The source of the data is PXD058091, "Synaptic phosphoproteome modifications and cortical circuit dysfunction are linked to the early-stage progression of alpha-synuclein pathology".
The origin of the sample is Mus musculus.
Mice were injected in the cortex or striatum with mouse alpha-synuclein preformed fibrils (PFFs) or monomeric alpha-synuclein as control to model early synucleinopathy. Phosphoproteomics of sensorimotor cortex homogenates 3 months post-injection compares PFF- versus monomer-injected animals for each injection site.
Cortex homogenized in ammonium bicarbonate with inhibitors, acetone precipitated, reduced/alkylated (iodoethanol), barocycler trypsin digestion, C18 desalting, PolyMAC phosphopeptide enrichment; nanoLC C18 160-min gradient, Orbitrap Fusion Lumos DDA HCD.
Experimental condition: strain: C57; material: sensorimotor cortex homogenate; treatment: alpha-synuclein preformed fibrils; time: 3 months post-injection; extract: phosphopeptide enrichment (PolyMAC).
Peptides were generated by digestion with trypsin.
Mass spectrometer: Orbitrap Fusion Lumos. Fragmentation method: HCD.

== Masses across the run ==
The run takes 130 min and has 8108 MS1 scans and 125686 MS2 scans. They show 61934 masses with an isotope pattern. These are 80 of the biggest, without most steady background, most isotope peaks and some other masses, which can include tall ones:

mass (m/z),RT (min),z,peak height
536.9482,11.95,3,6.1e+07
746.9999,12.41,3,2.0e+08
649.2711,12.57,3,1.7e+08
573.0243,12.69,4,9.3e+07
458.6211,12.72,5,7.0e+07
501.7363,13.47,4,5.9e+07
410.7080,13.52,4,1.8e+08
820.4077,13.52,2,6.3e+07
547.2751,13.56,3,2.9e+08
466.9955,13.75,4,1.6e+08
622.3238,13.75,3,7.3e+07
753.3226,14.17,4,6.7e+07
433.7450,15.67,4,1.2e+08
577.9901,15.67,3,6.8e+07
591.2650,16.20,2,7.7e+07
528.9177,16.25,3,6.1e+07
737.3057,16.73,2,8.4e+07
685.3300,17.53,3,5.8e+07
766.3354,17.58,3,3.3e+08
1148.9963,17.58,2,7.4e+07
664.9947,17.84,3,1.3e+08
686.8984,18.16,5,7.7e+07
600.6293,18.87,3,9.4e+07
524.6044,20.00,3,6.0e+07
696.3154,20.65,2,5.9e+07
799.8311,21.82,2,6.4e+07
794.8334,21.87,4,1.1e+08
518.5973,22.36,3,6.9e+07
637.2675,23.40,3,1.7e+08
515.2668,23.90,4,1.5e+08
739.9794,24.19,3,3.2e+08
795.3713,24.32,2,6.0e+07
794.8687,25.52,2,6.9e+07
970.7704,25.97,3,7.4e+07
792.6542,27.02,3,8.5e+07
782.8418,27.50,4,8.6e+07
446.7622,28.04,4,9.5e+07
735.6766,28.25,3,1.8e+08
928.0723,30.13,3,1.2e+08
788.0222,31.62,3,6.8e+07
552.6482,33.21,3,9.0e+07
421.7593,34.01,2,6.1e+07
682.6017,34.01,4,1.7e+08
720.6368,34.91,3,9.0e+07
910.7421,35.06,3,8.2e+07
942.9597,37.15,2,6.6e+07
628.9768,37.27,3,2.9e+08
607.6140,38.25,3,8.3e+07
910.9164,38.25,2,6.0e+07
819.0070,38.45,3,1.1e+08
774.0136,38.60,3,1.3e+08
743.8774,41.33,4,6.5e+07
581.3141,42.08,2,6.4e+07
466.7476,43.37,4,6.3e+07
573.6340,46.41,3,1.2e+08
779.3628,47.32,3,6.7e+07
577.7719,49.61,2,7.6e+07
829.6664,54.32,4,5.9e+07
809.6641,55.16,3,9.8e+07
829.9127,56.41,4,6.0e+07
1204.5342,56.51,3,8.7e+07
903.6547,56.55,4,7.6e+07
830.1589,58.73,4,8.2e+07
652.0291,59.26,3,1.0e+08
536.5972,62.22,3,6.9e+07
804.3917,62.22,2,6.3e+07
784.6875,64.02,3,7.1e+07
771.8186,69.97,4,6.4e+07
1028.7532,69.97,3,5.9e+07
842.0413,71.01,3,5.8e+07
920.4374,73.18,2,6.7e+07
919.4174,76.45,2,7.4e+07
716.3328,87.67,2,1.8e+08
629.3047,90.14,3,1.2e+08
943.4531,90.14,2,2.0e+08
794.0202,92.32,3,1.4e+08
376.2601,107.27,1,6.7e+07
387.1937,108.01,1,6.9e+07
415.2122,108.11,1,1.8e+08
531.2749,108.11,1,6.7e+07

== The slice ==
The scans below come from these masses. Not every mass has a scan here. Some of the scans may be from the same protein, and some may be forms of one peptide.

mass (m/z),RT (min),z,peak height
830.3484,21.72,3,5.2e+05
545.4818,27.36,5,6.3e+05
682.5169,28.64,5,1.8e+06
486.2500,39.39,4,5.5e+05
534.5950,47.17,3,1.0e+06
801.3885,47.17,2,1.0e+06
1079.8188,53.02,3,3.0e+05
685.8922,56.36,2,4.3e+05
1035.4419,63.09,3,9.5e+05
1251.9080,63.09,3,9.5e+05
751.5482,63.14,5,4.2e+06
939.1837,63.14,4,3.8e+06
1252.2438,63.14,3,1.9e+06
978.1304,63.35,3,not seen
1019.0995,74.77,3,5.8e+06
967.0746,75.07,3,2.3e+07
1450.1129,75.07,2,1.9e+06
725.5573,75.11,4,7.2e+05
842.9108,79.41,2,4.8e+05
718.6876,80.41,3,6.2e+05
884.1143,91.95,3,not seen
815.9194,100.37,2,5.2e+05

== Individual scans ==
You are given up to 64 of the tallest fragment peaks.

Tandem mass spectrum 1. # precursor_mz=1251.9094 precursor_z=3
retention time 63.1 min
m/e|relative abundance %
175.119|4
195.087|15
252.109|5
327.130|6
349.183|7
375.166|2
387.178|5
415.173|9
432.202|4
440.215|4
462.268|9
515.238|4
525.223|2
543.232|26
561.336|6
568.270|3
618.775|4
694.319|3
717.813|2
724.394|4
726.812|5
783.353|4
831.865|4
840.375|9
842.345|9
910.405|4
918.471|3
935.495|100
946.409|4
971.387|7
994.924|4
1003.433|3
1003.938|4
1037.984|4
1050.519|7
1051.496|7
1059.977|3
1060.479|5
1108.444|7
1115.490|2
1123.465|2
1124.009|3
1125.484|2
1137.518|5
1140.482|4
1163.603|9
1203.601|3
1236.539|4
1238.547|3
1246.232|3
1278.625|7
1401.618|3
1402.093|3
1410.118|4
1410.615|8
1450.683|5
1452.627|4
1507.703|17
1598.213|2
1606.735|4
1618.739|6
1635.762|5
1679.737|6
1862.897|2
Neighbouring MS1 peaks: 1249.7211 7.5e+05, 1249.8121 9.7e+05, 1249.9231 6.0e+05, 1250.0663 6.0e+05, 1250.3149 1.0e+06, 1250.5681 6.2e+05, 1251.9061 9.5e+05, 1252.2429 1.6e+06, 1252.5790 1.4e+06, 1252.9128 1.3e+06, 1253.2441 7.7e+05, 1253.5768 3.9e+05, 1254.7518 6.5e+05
Potential peptides: {"HGGYQPSDEHKTDLNPDNLQGGDDLDPNYVLSSR": "99%"}
Protein: Creatine kinase B-type (Ckb, Q04447)
Peak labels: y8 = 935.495 | b5 = 543.232 | y14 = 1507.703 | b2 = 195.087 | y10 = 1163.603 | b4 = 415.173 | b8 = 842.345 | b15^2 = 840.375 | y4 = 462.268 | b26^2 isotope = 1410.615 | y9 = 1050.519 | b10 = 1108.444 | y11 = 1278.625 | y3 = 349.183 | b9 = 971.387 | b15 = 1679.737 | int(NPD) = 327.130 | y5 = 561.336 | y15-NH3 = 1618.739 | a4 = 387.178 | b3 = 252.109 | y13 = 1450.683 | b13^2 = 726.812 | y15 = 1635.762 | b19^2 isotope = 1060.479 | b11^2 = 618.775 | b13 = 1452.627 | b18^2 isotope = 1003.938 | b15-NH3^2 = 831.865 | y19^2 = 1037.984 | a5 = 515.238 | b26^2 = 1410.118 | b11 = 1236.539 | b18-NH3^2 = 994.924 | b14^2 = 783.353 | b17^2 = 946.409 | int(DLNP) = 440.215 | y6 = 724.394 | y1 = 175.119 | y8-NH3 = 918.471 | int(PSDEHK) = 694.319 | b19^2 = 1059.977 | b18^2 = 1003.433 | prec-NH3^3 = 1246.232 | b20^2 = 1124.009 | int(PDNLQ) = 568.270 | b23^2 = 1238.547 | int(PNY) = 375.166 | b13-H2O^2 = 717.813 | y17 = 1862.897 | b5-H2O = 525.223 | b20-NH3^2 = 1115.490

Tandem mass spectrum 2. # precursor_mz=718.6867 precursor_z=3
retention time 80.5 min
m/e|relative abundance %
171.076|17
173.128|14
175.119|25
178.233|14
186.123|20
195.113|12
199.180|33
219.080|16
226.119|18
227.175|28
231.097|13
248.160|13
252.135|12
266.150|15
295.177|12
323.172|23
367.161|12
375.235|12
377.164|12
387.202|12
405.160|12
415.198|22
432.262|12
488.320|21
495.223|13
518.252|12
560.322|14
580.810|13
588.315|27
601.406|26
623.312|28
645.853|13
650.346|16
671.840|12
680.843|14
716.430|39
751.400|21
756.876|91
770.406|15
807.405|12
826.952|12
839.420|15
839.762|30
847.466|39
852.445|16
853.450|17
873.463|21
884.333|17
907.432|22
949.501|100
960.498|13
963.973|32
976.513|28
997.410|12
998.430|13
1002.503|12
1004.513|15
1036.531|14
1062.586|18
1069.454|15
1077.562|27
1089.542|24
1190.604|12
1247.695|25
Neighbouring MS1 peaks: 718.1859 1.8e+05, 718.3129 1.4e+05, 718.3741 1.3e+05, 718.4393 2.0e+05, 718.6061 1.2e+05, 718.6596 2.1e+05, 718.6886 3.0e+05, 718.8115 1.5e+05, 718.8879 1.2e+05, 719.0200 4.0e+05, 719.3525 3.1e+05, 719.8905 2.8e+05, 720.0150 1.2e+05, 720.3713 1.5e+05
Potential peptides: {"MS[+79.9663]GFIYQGKLPTTGMTITK": "65%", "MSGFIY[+79.9663]QGKLPTTGMTITK": "35%"}
Too few site-determining ions to place the modification firmly.
Protein: Rho guanine nucleotide exchange factor 7 (Arhgef7, Q9ES28)
Peak labels (best match): y9 = 949.501 | y12 = 1247.695 | y7 = 751.400 | y10 = 1062.586 | y8 isotope = 853.450 | y8 = 852.445 | y6 = 650.346 | y2 = 248.160 | b4-H3PO4 = 405.160

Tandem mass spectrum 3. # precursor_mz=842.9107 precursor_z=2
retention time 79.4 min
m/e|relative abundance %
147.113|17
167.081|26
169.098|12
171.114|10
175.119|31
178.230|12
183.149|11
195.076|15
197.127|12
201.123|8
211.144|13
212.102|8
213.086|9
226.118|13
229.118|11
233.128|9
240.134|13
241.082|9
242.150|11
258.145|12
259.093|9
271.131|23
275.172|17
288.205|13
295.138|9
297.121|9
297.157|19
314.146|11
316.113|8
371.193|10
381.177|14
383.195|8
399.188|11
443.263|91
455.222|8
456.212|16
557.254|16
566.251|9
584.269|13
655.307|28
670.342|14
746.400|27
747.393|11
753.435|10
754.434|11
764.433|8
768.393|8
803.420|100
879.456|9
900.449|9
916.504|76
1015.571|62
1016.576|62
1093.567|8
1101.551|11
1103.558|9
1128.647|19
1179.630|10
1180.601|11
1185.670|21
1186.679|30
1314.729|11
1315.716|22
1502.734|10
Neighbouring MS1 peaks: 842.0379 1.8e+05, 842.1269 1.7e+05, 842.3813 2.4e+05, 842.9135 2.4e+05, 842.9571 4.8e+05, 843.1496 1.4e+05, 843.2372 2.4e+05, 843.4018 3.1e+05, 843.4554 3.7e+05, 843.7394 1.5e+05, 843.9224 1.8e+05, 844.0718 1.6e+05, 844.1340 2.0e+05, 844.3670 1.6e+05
Potential peptides: {"[+27.9949]-LEQGQAIDDLMPAQK": "85%"}
Protein: Creatine kinase B-type (Ckb, Q04447)
Peak labels: y4 = 443.263 | b6 = 655.307 | b2 = 271.131 | int(PAQ) = 297.157 | y1 = 147.113 | y2 = 275.172 | b4 = 456.212 | b3-H2O = 381.177 | b5 = 584.269 | y2-NH3 = 258.145 | b3 = 399.188 | y10 = 1101.551 | int(QGQ) = 314.146 | a3 = 371.193 | b5-H2O = 566.251 | b7 = 768.393

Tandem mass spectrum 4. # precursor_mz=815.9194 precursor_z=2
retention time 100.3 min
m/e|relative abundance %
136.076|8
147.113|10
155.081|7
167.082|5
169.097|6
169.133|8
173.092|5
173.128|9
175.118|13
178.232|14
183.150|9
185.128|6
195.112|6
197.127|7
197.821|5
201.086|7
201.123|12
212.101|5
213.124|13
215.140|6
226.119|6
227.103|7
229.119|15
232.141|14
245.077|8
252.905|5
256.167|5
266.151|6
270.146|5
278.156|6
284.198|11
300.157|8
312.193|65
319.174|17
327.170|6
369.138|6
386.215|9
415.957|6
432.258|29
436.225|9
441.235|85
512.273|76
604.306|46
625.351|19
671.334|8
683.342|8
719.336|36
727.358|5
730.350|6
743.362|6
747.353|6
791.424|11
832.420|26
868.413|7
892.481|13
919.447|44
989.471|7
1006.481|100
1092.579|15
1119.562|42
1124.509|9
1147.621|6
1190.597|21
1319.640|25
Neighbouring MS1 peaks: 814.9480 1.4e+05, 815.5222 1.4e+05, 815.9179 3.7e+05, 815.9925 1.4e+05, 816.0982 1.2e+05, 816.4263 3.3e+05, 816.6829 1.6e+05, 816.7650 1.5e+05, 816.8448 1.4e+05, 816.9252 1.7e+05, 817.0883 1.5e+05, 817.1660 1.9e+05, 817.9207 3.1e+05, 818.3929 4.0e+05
Potential peptides: {"[+27.9949]-LAVEALSSLDGDLSGR": "90%"}
Protein: Creatine kinase B-type (Ckb, Q04447)
Peak labels: y10 = 1006.481 | b4 = 441.235 | b5 = 512.273 | b3 = 312.193 | y6 = 604.306 | y9 = 919.447 | y11 = 1119.562 | y7 = 719.336 | y4 = 432.258 | y8 = 832.420 | y13 = 1319.640 | y12 = 1190.597 | b6 = 625.351 | y3 = 319.174 | int(VE) = 229.119 | y2 = 232.141 | y1 = 175.118 | b2 = 213.124 | int(LS) = 201.123 | a3 = 284.198 | int(LS-CO) = 173.128 | int(AVE) = 300.157 | int(EA) = 201.086 | a2 = 185.128 | b2-H2O = 195.112 | int(EA-CO) = 173.092

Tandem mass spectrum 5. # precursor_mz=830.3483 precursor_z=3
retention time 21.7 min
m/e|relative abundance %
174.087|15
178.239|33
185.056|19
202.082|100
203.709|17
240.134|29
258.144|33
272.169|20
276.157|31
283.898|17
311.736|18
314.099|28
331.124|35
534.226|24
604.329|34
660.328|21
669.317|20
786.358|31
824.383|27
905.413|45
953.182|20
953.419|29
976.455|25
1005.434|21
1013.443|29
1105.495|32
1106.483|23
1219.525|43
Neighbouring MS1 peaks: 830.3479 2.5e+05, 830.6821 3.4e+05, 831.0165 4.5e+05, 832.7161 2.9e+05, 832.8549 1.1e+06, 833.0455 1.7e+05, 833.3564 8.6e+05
Potential peptides: {"SNESS[+79.9663]PNHSLHNEAADDSQLEK": "55%", "SNESSPNHS[+79.9663]LHNEAADDSQLEK": "25%", "SNES[+79.9663]SPNHSLHNEAADDSQLEK": "5%"}
Too few site-determining ions to place the modification firmly.
Protein: Kinase D-interacting substrate of 220 kDa (Kidins220, E9Q9B7)
Peak labels (best match): b2 = 202.082 | y8 = 905.413 | y11 = 1219.525 | b3 = 331.124 | y5 = 604.329 | y2-H2O = 258.144 | y10 = 1105.495 | y2 = 276.157 | b3-NH3 = 314.099 | y9 = 976.455 | b2-NH3 = 185.056 | a2 = 174.087

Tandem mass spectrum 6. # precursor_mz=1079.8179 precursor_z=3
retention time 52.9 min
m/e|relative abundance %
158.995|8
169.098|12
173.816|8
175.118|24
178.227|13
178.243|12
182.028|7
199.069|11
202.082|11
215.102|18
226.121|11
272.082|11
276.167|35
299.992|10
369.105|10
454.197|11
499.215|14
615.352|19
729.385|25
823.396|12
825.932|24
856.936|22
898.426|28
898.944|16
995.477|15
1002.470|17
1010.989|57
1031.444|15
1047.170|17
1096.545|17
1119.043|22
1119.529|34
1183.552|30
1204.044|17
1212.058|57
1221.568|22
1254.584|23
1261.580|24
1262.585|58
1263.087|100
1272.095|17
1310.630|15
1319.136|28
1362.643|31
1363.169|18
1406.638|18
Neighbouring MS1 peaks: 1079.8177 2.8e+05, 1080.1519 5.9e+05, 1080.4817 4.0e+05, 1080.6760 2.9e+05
Potential peptides: {"VDNSSLTGESEPQTRS[+79.9663]PEFTHENPLETR": "85%", "VDNSSLTGESEPQT[+79.9663]RSPEFTHENPLETR": "15%"}
Too few site-determining ions to place the modification firmly.
Protein: Sodium/potassium-transporting ATPase subunit alpha-2 (Atp1a2, Q6PIE5)
Peak labels (best match): y22-H3PO4^2 isotope = 1263.087 | y22-H3PO4^2 = 1262.585 | y21-H3PO4^2 = 1212.058 | y17-H3PO4^2 = 1010.989 | y2 = 276.167 | y24-H3PO4^2 = 1362.643 | y20-H3PO4^2 = 1183.552 | y15-H3PO4^2 = 898.426 | y23-H3PO4^2 = 1319.136 | y6 = 729.385 | y1 = 175.118 | y19-H3PO4^2 = 1119.043 | y5 = 615.352 | b2 = 215.102 | y16-H2O^2 = 1002.470 | y9 = 1096.545 | prec-H3PO4^3 = 1047.170 | y8 = 995.477 | int(NS) = 202.082

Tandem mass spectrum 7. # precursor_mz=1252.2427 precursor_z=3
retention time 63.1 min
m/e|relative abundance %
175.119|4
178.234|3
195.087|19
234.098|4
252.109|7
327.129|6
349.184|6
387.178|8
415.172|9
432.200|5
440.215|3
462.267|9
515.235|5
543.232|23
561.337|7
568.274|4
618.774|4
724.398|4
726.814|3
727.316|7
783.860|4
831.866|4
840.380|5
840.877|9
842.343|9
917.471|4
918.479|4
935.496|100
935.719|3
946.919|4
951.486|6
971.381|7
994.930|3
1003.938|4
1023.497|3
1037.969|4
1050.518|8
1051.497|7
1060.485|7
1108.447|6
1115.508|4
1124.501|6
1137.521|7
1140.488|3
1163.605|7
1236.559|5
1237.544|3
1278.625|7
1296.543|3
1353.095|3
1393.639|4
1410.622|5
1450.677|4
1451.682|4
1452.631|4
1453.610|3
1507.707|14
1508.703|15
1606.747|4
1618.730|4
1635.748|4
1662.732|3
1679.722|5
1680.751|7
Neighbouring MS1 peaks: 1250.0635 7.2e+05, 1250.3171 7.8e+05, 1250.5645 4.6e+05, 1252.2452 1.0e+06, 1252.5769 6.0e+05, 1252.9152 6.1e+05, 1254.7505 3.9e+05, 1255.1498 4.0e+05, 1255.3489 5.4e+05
Against scan 1, this peptide measures about 1.00 Da heavier. Shared peaks include that scan's y8, y9, y10, y11, y13, y14, y15 and y19^2. Shifted by that mass, divided by the ion's charge: scan 1's b15 to 1680.751, b15^2 to 840.877, b17^2 to 946.919, b18^2 to 1003.938, b19^2 to 1060.485.
Potential peptides: {"HGGYQPSDEHKTDLN[+0.9840]PDNLQGGDDLDPNYVLSSR": "55%", "HGGYQPSDEHKTDLNPDN[+0.9840]LQGGDDLDPNYVLSSR": "35%"}
Too few site-determining ions to place the modification firmly.
Protein: Creatine kinase B-type (Ckb, Q04447)
Peak labels (best match): y8 = 935.496 | b5 = 543.232 | b2 = 195.087 | y14 isotope = 1508.703 | y14 = 1507.707 | b4 = 415.172 | y4 = 462.267 | b8 = 842.343 | b15^2 = 840.877 | a4 = 387.178 | y9 = 1050.518 | b3 = 252.109 | y10 = 1163.605 | y11 = 1278.625 | b9 = 971.381 | b19^2 = 1060.485 | y5 = 561.337 | b7 = 727.316 | b15 = 1680.751 | b10 = 1108.447 | b20^2 = 1124.501 | y3 = 349.184 | int(PDN) = 327.129 | a5 = 515.235 | b11 = 1236.559 | b26^2 = 1410.622 | y15-NH3 = 1618.730 | y12 = 1393.639 | y6 = 724.398 | y13 isotope = 1451.682 | b13 = 1452.631 | b18^2 = 1003.938 | y8-NH3 = 918.479 | y29^2 = 1606.747 | y15 = 1635.748 | b20-H2O^2 = 1115.508 | y13 = 1450.677 | y8-H2O = 917.471 | b11^2 = 618.774 | b17^2 = 946.919 | b3-H2O = 234.098 | b15-H2O^2 = 831.866 | int(PDNLQ) = 568.274 | y19^2 = 1037.969 | y1 = 175.119 | b24^2 = 1296.543 | b13^2 = 726.814 | b18-H2O^2 = 994.930 | b15-H2O = 1662.732 | b25^2 = 1353.095 | int(PDNL) = 440.215

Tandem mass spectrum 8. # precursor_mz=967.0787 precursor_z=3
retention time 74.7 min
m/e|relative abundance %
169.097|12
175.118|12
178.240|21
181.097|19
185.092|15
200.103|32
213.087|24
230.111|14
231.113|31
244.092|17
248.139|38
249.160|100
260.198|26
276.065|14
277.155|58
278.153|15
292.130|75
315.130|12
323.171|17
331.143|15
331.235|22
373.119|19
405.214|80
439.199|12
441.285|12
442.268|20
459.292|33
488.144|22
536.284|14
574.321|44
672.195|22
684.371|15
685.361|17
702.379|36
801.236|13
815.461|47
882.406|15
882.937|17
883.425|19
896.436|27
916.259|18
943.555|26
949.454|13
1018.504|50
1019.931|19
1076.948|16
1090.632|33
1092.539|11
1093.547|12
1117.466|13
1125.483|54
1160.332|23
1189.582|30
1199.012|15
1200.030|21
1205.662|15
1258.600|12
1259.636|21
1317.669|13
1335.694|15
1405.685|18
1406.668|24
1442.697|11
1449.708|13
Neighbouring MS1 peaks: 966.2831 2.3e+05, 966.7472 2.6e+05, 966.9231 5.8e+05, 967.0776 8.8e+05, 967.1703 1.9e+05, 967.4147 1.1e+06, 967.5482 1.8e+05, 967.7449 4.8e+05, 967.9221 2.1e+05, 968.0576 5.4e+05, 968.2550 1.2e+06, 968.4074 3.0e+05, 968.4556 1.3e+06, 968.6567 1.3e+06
Potential peptides: {"IYQFPDC[+57.0215]DS[+79.9663]DEDEDFKLQDQALK": "99%"}
Protein: Septin-4 (Septin4, P28661)
Peak labels: a2 = 249.160 | b3 = 405.214 | int(YQ) = 292.130 | b2 = 277.155 | y19-H3PO4^2 = 1125.483 | y7 = 815.461 | y5 = 574.321 | y6 = 702.379 | y4 = 459.292 | y9 = 1090.632 | int(QA) = 200.103 | y2 = 260.198 | y8 = 943.555 | int(PD) = 213.087 | int(PDC[+57.0215]D) = 488.144 | y3 = 331.235 | y4-NH3 = 442.268 | int(PDC[+57.0215]) = 373.119 | int(QD) = 244.092 | y6-NH3 = 685.361 | y18-H3PO4^2 = 1076.948 | int(PD-CO) = 185.092 | y10 = 1205.662 | y6-H2O = 684.371 | y20-H3PO4^2 = 1199.012 | int(DC[+57.0215]) = 276.065 | y12 = 1449.708 | y11-NH3 = 1317.669 | int(DQA) = 315.130 | int(YQF) = 439.199 | y4-H2O = 441.285

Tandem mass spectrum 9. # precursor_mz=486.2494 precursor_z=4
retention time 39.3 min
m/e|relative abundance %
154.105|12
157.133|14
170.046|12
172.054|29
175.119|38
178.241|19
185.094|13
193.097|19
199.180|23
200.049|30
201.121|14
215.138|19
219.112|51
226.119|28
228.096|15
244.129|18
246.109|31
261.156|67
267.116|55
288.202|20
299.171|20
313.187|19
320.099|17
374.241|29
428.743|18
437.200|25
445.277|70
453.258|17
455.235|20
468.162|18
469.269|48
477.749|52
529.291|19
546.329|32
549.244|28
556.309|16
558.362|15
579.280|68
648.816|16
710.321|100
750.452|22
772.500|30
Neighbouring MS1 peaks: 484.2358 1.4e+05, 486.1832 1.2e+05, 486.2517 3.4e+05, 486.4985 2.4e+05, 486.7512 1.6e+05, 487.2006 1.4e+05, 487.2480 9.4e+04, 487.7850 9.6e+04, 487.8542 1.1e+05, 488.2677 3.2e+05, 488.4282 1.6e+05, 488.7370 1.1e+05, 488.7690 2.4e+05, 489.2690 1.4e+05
Potential peptides: {"SGTLKS[+79.9663]PPKGFDTTAINK": "75%", "SGTLKSPPKGFDT[+79.9663]TAINK": "5%"}
Too few site-determining ions to place the modification firmly.
Protein: Rho guanine nucleotide exchange factor 7 (Arhgef7, Q9ES28), if the peptide is right
Peak labels (best match): y4 = 445.277 | y2 = 261.156 | y5 = 546.329 | b3 = 246.109 | y3 = 374.241 | int(AIN) = 299.171 | y8^2 = 455.235 | y2-NH3 = 244.129 | b6-H3PO4 = 556.309 | b3-H2O = 228.096

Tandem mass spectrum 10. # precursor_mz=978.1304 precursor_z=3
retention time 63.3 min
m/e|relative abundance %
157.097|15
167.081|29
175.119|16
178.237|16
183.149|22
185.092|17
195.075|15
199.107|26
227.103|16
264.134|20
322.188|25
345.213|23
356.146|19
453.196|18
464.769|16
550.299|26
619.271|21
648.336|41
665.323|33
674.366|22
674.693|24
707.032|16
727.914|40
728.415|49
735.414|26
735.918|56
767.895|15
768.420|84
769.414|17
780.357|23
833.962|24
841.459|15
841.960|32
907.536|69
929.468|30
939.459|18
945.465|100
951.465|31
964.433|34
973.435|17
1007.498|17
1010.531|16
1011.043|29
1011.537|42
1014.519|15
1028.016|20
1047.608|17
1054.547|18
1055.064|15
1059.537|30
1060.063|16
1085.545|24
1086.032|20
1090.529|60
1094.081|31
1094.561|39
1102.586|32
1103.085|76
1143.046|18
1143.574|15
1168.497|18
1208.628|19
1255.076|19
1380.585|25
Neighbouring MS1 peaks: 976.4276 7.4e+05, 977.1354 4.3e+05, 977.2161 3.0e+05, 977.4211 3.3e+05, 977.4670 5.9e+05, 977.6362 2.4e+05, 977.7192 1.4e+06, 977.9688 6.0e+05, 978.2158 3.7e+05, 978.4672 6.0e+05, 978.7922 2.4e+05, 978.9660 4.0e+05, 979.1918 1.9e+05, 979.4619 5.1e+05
Potential peptides: {"VARPQILEPRPQS[+79.9663]PDLC[+57.0215]DDDVEFR": "90%"}
Protein: Septin-4 (Septin4, P28661)
Peak labels: prec-H3PO4^3 = 945.465 | b8 = 907.536 | b13-H3PO4^2 isotope = 728.415 | b13-H3PO4^2 = 727.914 | y16-H3PO4^2 = 964.433 | y5 = 665.323 | y4 = 550.299 | y11 = 1380.585 | y2 = 322.188 | b19-H3PO4^2 = 1085.545 | b15-H3PO4^2 = 833.962 | y6 = 780.357 | b18-H3PO4^2 = 1028.016 | y20^2 = 1255.076 | y9 = 1168.497 | b20-H3PO4^2 = 1143.046 | y1 = 175.119 | b13-H2O^2 = 767.895

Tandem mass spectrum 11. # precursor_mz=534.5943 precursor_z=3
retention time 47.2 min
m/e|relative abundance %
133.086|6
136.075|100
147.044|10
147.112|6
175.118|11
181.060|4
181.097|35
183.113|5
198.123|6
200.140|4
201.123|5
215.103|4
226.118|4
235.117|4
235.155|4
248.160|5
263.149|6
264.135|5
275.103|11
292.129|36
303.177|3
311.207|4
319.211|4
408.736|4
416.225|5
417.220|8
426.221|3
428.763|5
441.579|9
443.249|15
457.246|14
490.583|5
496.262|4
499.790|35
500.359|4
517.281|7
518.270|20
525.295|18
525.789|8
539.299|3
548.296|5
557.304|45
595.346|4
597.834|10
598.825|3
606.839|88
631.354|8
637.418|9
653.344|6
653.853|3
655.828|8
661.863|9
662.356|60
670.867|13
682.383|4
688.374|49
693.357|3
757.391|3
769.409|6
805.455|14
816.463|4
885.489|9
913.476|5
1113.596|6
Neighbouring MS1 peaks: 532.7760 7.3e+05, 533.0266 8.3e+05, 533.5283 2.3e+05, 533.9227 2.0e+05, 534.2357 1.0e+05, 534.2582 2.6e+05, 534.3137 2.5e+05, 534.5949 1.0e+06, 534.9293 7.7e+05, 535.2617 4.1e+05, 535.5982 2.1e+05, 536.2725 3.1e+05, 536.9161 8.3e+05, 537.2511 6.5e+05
Potential peptides: {"YQVDLS[+79.9663]KGLTNQR": "99%"}
Protein: Sodium/potassium-transporting ATPase subunit alpha-2 (Atp1a2, Q6PIE5)
Peak labels: Imm-Y = 136.075 | y11-H3PO4^2 = 606.839 | y6 = 688.374 | y10-H3PO4^2 = 557.304 | b2 = 292.129 | y9-H3PO4^2 = 499.790 | y4 = 518.270 | y8-H3PO4^2 = 443.249 | y12-H3PO4^2 = 670.867 | y1 = 175.118 | b2-NH3 = 275.103 | y8-H3PO4 = 885.489 | y5 = 631.354 | y3 = 417.220 | y11^2 = 655.828 | y10-H3PO4 = 1113.596 | a2 = 264.135 | y7 = 816.463 | int(VD) = 215.103 | y7^2 = 408.736 | y2 = 303.177

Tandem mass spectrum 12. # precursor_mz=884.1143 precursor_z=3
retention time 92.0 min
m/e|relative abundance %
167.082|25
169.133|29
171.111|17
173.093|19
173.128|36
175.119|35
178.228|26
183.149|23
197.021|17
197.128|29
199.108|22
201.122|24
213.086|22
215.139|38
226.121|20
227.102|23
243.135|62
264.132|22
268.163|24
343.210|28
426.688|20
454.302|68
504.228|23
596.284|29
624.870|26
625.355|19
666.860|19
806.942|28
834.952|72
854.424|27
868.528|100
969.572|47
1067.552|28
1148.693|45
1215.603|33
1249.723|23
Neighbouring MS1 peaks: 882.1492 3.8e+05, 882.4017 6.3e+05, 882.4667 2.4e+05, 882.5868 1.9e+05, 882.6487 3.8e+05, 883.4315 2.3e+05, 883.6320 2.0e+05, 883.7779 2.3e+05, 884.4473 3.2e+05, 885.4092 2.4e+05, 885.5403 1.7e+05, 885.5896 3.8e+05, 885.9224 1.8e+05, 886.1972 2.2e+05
Potential peptides: {"ELILS[+79.9663]SEPSPAVT[+79.9663]PVTPTTLIAPR picked at isotope +1": "30%", "ELILSSEPS[+79.9663]PAVT[+79.9663]PVTPTTLIAPR picked at isotope +1": "30%", "ELILSS[+79.9663]EPSPAVT[+79.9663]PVTPTTLIAPR picked at isotope +1": "10%"}
Too few site-determining ions to place the modification firmly.
Protein: Sorting nexin-2 (Snx2, Q9CWK8), if the peptide is right
Peak labels (best match): y8 = 868.528 | b2 = 243.135 | y9 = 969.572 | a2 = 215.139 | y1 = 175.119 | y3 = 343.210 | y12-H3PO4^2 = 624.870 | b6-H3PO4 = 625.355

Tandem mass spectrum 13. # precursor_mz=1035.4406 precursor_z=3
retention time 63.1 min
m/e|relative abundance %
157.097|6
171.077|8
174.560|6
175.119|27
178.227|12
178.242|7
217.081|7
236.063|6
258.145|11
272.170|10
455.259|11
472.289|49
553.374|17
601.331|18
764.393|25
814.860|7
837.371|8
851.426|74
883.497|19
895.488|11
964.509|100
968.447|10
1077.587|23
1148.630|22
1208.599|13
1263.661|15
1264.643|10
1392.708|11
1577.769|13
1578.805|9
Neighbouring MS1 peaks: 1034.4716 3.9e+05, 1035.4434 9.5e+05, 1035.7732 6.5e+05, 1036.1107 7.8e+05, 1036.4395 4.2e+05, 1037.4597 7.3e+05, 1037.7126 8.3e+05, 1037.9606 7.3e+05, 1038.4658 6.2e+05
Potential peptides: no confident match

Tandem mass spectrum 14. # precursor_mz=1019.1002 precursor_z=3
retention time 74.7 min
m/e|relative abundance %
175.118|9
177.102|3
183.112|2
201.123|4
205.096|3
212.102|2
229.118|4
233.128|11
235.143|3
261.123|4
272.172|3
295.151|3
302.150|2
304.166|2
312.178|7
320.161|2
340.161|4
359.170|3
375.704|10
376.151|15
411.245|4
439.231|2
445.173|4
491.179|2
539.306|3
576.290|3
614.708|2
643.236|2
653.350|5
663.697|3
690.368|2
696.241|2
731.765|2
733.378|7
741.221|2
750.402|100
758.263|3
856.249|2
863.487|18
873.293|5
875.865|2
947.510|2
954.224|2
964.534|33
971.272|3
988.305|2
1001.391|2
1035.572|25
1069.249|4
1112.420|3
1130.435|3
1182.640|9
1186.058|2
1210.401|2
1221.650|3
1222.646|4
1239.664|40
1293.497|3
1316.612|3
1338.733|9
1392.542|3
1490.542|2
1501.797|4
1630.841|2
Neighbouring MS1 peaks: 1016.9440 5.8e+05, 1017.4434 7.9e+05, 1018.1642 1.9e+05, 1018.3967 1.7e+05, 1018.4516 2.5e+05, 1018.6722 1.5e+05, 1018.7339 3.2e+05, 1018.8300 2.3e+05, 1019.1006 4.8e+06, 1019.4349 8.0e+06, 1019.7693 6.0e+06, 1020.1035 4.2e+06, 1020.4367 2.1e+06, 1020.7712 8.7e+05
Potential peptides: {"LDPYDS[+79.9663]S[+79.9663]EDDKEYVGFATLPNQVHR": "35%", "LDPY[+79.9663]DS[+79.9663]SEDDKEYVGFATLPNQVHR": "35%", "LDPY[+79.9663]DSS[+79.9663]EDDKEYVGFATLPNQVHR": "30%"}
Too few site-determining ions to place the modification firmly.
Protein: Septin-4 (Septin4, P28661)
Peak labels (best match): y6 = 750.402 | y11 = 1239.664 | y8 = 964.534 | y9 = 1035.572 | y7 = 863.487 | int(DPY) = 376.151 | int(PY-CO) = 233.128 | y6^2 = 375.704 | y10 = 1182.640 | y1 = 175.118 | y12 = 1338.733 | y6-NH3 = 733.378 | y2 = 312.178 | y5 = 653.350 | int(PY) = 261.123 | int(PNQ) = 340.161 | y11-NH3 = 1222.646 | a2 = 201.123 | y13 = 1501.797 | y3 = 411.245 | b2 = 229.118 | y4 = 539.306 | int(GF-CO) = 177.102 | int(GF) = 205.096 | y11-H2O = 1221.650 | int(PNQVH) = 576.290 | y2-NH3 = 295.151 | y8-NH3 = 947.510 | int(PNQV) = 439.231 | int(PN) = 212.102 | int(DPYD) = 491.179 | int(YVG) = 320.161 | y14 = 1630.841 | int(VGF) = 304.166

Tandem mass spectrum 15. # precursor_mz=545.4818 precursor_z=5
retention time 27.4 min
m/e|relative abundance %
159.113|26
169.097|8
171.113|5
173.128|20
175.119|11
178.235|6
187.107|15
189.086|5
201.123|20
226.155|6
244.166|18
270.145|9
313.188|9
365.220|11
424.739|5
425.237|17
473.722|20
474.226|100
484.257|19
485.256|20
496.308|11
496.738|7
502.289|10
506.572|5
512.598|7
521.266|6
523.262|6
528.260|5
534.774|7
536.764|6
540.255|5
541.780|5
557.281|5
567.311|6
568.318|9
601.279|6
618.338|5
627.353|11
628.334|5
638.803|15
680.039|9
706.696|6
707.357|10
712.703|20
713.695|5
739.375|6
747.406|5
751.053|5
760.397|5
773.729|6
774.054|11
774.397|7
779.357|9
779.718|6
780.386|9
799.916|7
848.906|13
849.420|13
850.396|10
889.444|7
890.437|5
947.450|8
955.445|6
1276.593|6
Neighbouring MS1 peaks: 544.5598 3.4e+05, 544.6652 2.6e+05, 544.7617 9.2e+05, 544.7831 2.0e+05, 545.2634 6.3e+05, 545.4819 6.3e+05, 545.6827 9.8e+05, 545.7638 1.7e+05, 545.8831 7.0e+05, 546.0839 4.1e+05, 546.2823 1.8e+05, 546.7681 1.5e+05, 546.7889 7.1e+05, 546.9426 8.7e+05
Potential peptides: {"VTSVSNPTIKPHSVPSHTDLSKS[+79.9663]PK": "85%", "VTSVSNPTIKPHSVPSHTDLS[+79.9663]KSPK": "5%"}
Too few site-determining ions to place the modification firmly.
Protein: a variant or close relative of Rho guanine nucleotide exchange factor 7 (Arhgef7, Q9ES28)
Peak labels (best match): a2 = 173.128 | b2 = 201.123 | y19^3 = 712.703 | y2 = 244.166 | y11^2 = 638.803 | y15^2 = 848.906 | y3-H3PO4 = 313.188 | b3-H2O = 270.145 | y15-H3PO4^2 = 799.916 | y2-H2O = 226.155 | y8 = 955.445 | y11 = 1276.593 | y21^3 = 779.718 | y6 = 739.375

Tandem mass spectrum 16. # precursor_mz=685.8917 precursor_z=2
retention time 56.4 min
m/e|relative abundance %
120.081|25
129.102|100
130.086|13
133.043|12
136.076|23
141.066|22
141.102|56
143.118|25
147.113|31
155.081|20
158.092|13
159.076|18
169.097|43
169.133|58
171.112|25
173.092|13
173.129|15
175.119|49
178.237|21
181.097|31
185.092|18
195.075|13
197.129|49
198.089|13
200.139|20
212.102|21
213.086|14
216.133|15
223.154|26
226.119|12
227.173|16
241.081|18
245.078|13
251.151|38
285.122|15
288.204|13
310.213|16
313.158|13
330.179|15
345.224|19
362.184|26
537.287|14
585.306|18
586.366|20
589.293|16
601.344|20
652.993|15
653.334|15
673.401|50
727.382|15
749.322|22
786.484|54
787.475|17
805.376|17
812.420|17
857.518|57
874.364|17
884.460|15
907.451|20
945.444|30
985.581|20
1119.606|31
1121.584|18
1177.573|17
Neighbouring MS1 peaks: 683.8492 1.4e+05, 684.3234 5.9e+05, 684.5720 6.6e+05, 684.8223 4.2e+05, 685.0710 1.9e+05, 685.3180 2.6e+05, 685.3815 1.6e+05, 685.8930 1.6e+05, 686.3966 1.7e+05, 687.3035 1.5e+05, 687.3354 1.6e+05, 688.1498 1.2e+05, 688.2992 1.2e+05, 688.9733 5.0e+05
Potential peptides: {"AVNTQALSGAGILR": "99%"}
Protein: Sorting nexin-2 (Snx2, Q9CWK8)
Peak labels: y9 = 857.518 | y8 = 786.484 | y7 = 673.401 | y1 = 175.119 | a2 = 143.118 | b2 = 171.112 | y10 = 985.581 | y6 = 586.366 | b6 = 585.306 | y2 = 288.204 | y1-NH3 = 158.092

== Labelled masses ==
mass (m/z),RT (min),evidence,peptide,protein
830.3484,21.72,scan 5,SNESS[+79.9663]PNHSLHNEAADDSQLEK (site uncertain),Kidins220
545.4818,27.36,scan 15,VTSVSNPTIKPHSVPSHTDLSKS[+79.9663]PK (site uncertain),a variant or close relative of Arhgef7
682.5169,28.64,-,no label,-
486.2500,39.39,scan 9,SGTLKS[+79.9663]PPKGFDTTAINK (uncertain),"Arhgef7, if the peptide is right"
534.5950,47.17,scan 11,YQVDLS[+79.9663]KGLTNQR,Atp1a2
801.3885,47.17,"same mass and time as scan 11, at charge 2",YQVDLS[+79.9663]KGLTNQR,Atp1a2
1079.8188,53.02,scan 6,VDNSSLTGESEPQTRS[+79.9663]PEFTHENPLETR (site uncertain),Atp1a2
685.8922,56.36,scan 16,AVNTQALSGAGILR,Snx2
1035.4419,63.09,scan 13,no label,-
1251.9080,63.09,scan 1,HGGYQPSDEHKTDLNPDNLQGGDDLDPNYVLSSR,Ckb
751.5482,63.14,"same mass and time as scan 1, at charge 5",HGGYQPSDEHKTDLNPDNLQGGDDLDPNYVLSSR,Ckb
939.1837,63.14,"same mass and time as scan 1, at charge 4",HGGYQPSDEHKTDLNPDNLQGGDDLDPNYVLSSR,Ckb
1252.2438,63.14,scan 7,HGGYQPSDEHKTDLN[+0.9840]PDNLQGGDDLDPNYVLSSR (site uncertain),Ckb
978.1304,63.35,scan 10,VARPQILEPRPQS[+79.9663]PDLC[+57.0215]DDDVEFR,Septin4
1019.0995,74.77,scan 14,LDPYDS[+79.9663]S[+79.9663]EDDKEYVGFATLPNQVHR (site uncertain),Septin4
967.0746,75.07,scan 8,IYQFPDC[+57.0215]DS[+79.9663]DEDEDFKLQDQALK,Septin4
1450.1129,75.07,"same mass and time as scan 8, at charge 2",IYQFPDC[+57.0215]DS[+79.9663]DEDEDFKLQDQALK,Septin4
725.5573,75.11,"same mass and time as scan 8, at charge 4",IYQFPDC[+57.0215]DS[+79.9663]DEDEDFKLQDQALK,Septin4
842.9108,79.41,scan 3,[+27.9949]-LEQGQAIDDLMPAQK,Ckb
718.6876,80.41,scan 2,MS[+79.9663]GFIYQGKLPTTGMTITK (site uncertain),Arhgef7
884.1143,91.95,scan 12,ELILS[+79.9663]SEPSPAVT[+79.9663]PVTPTTLIAPR picked at isotope +1 (only a guess),"Snx2, if the peptide is right"
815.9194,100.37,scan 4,[+27.9949]-LAVEALSSLDGDLSGR,Ckb

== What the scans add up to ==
- Scans 1, 3, 4 and 7: 3 peptides of Creatine kinase B-type (Ckb, Q04447). These scans cover residues 97-130, 157-172 and 367-381 of its 381 residues.
- Scans 2 and 15: 2 peptides of Rho guanine nucleotide exchange factor 7 (Arhgef7, Q9ES28) or of its close relatives. Scan 9 may belong here too.
- Scans 6 and 11: 2 peptides of Sodium/potassium-transporting ATPase subunit alpha-2 (Atp1a2, Q6PIE5). These scans cover residues 53-65 and 211-238 of its 1020 residues.
- Scans 8, 10 and 14: 3 peptides of Septin-4 (Septin4, P28661). These scans cover residues 56-79, 112-136 and 317-339 of its 478 residues.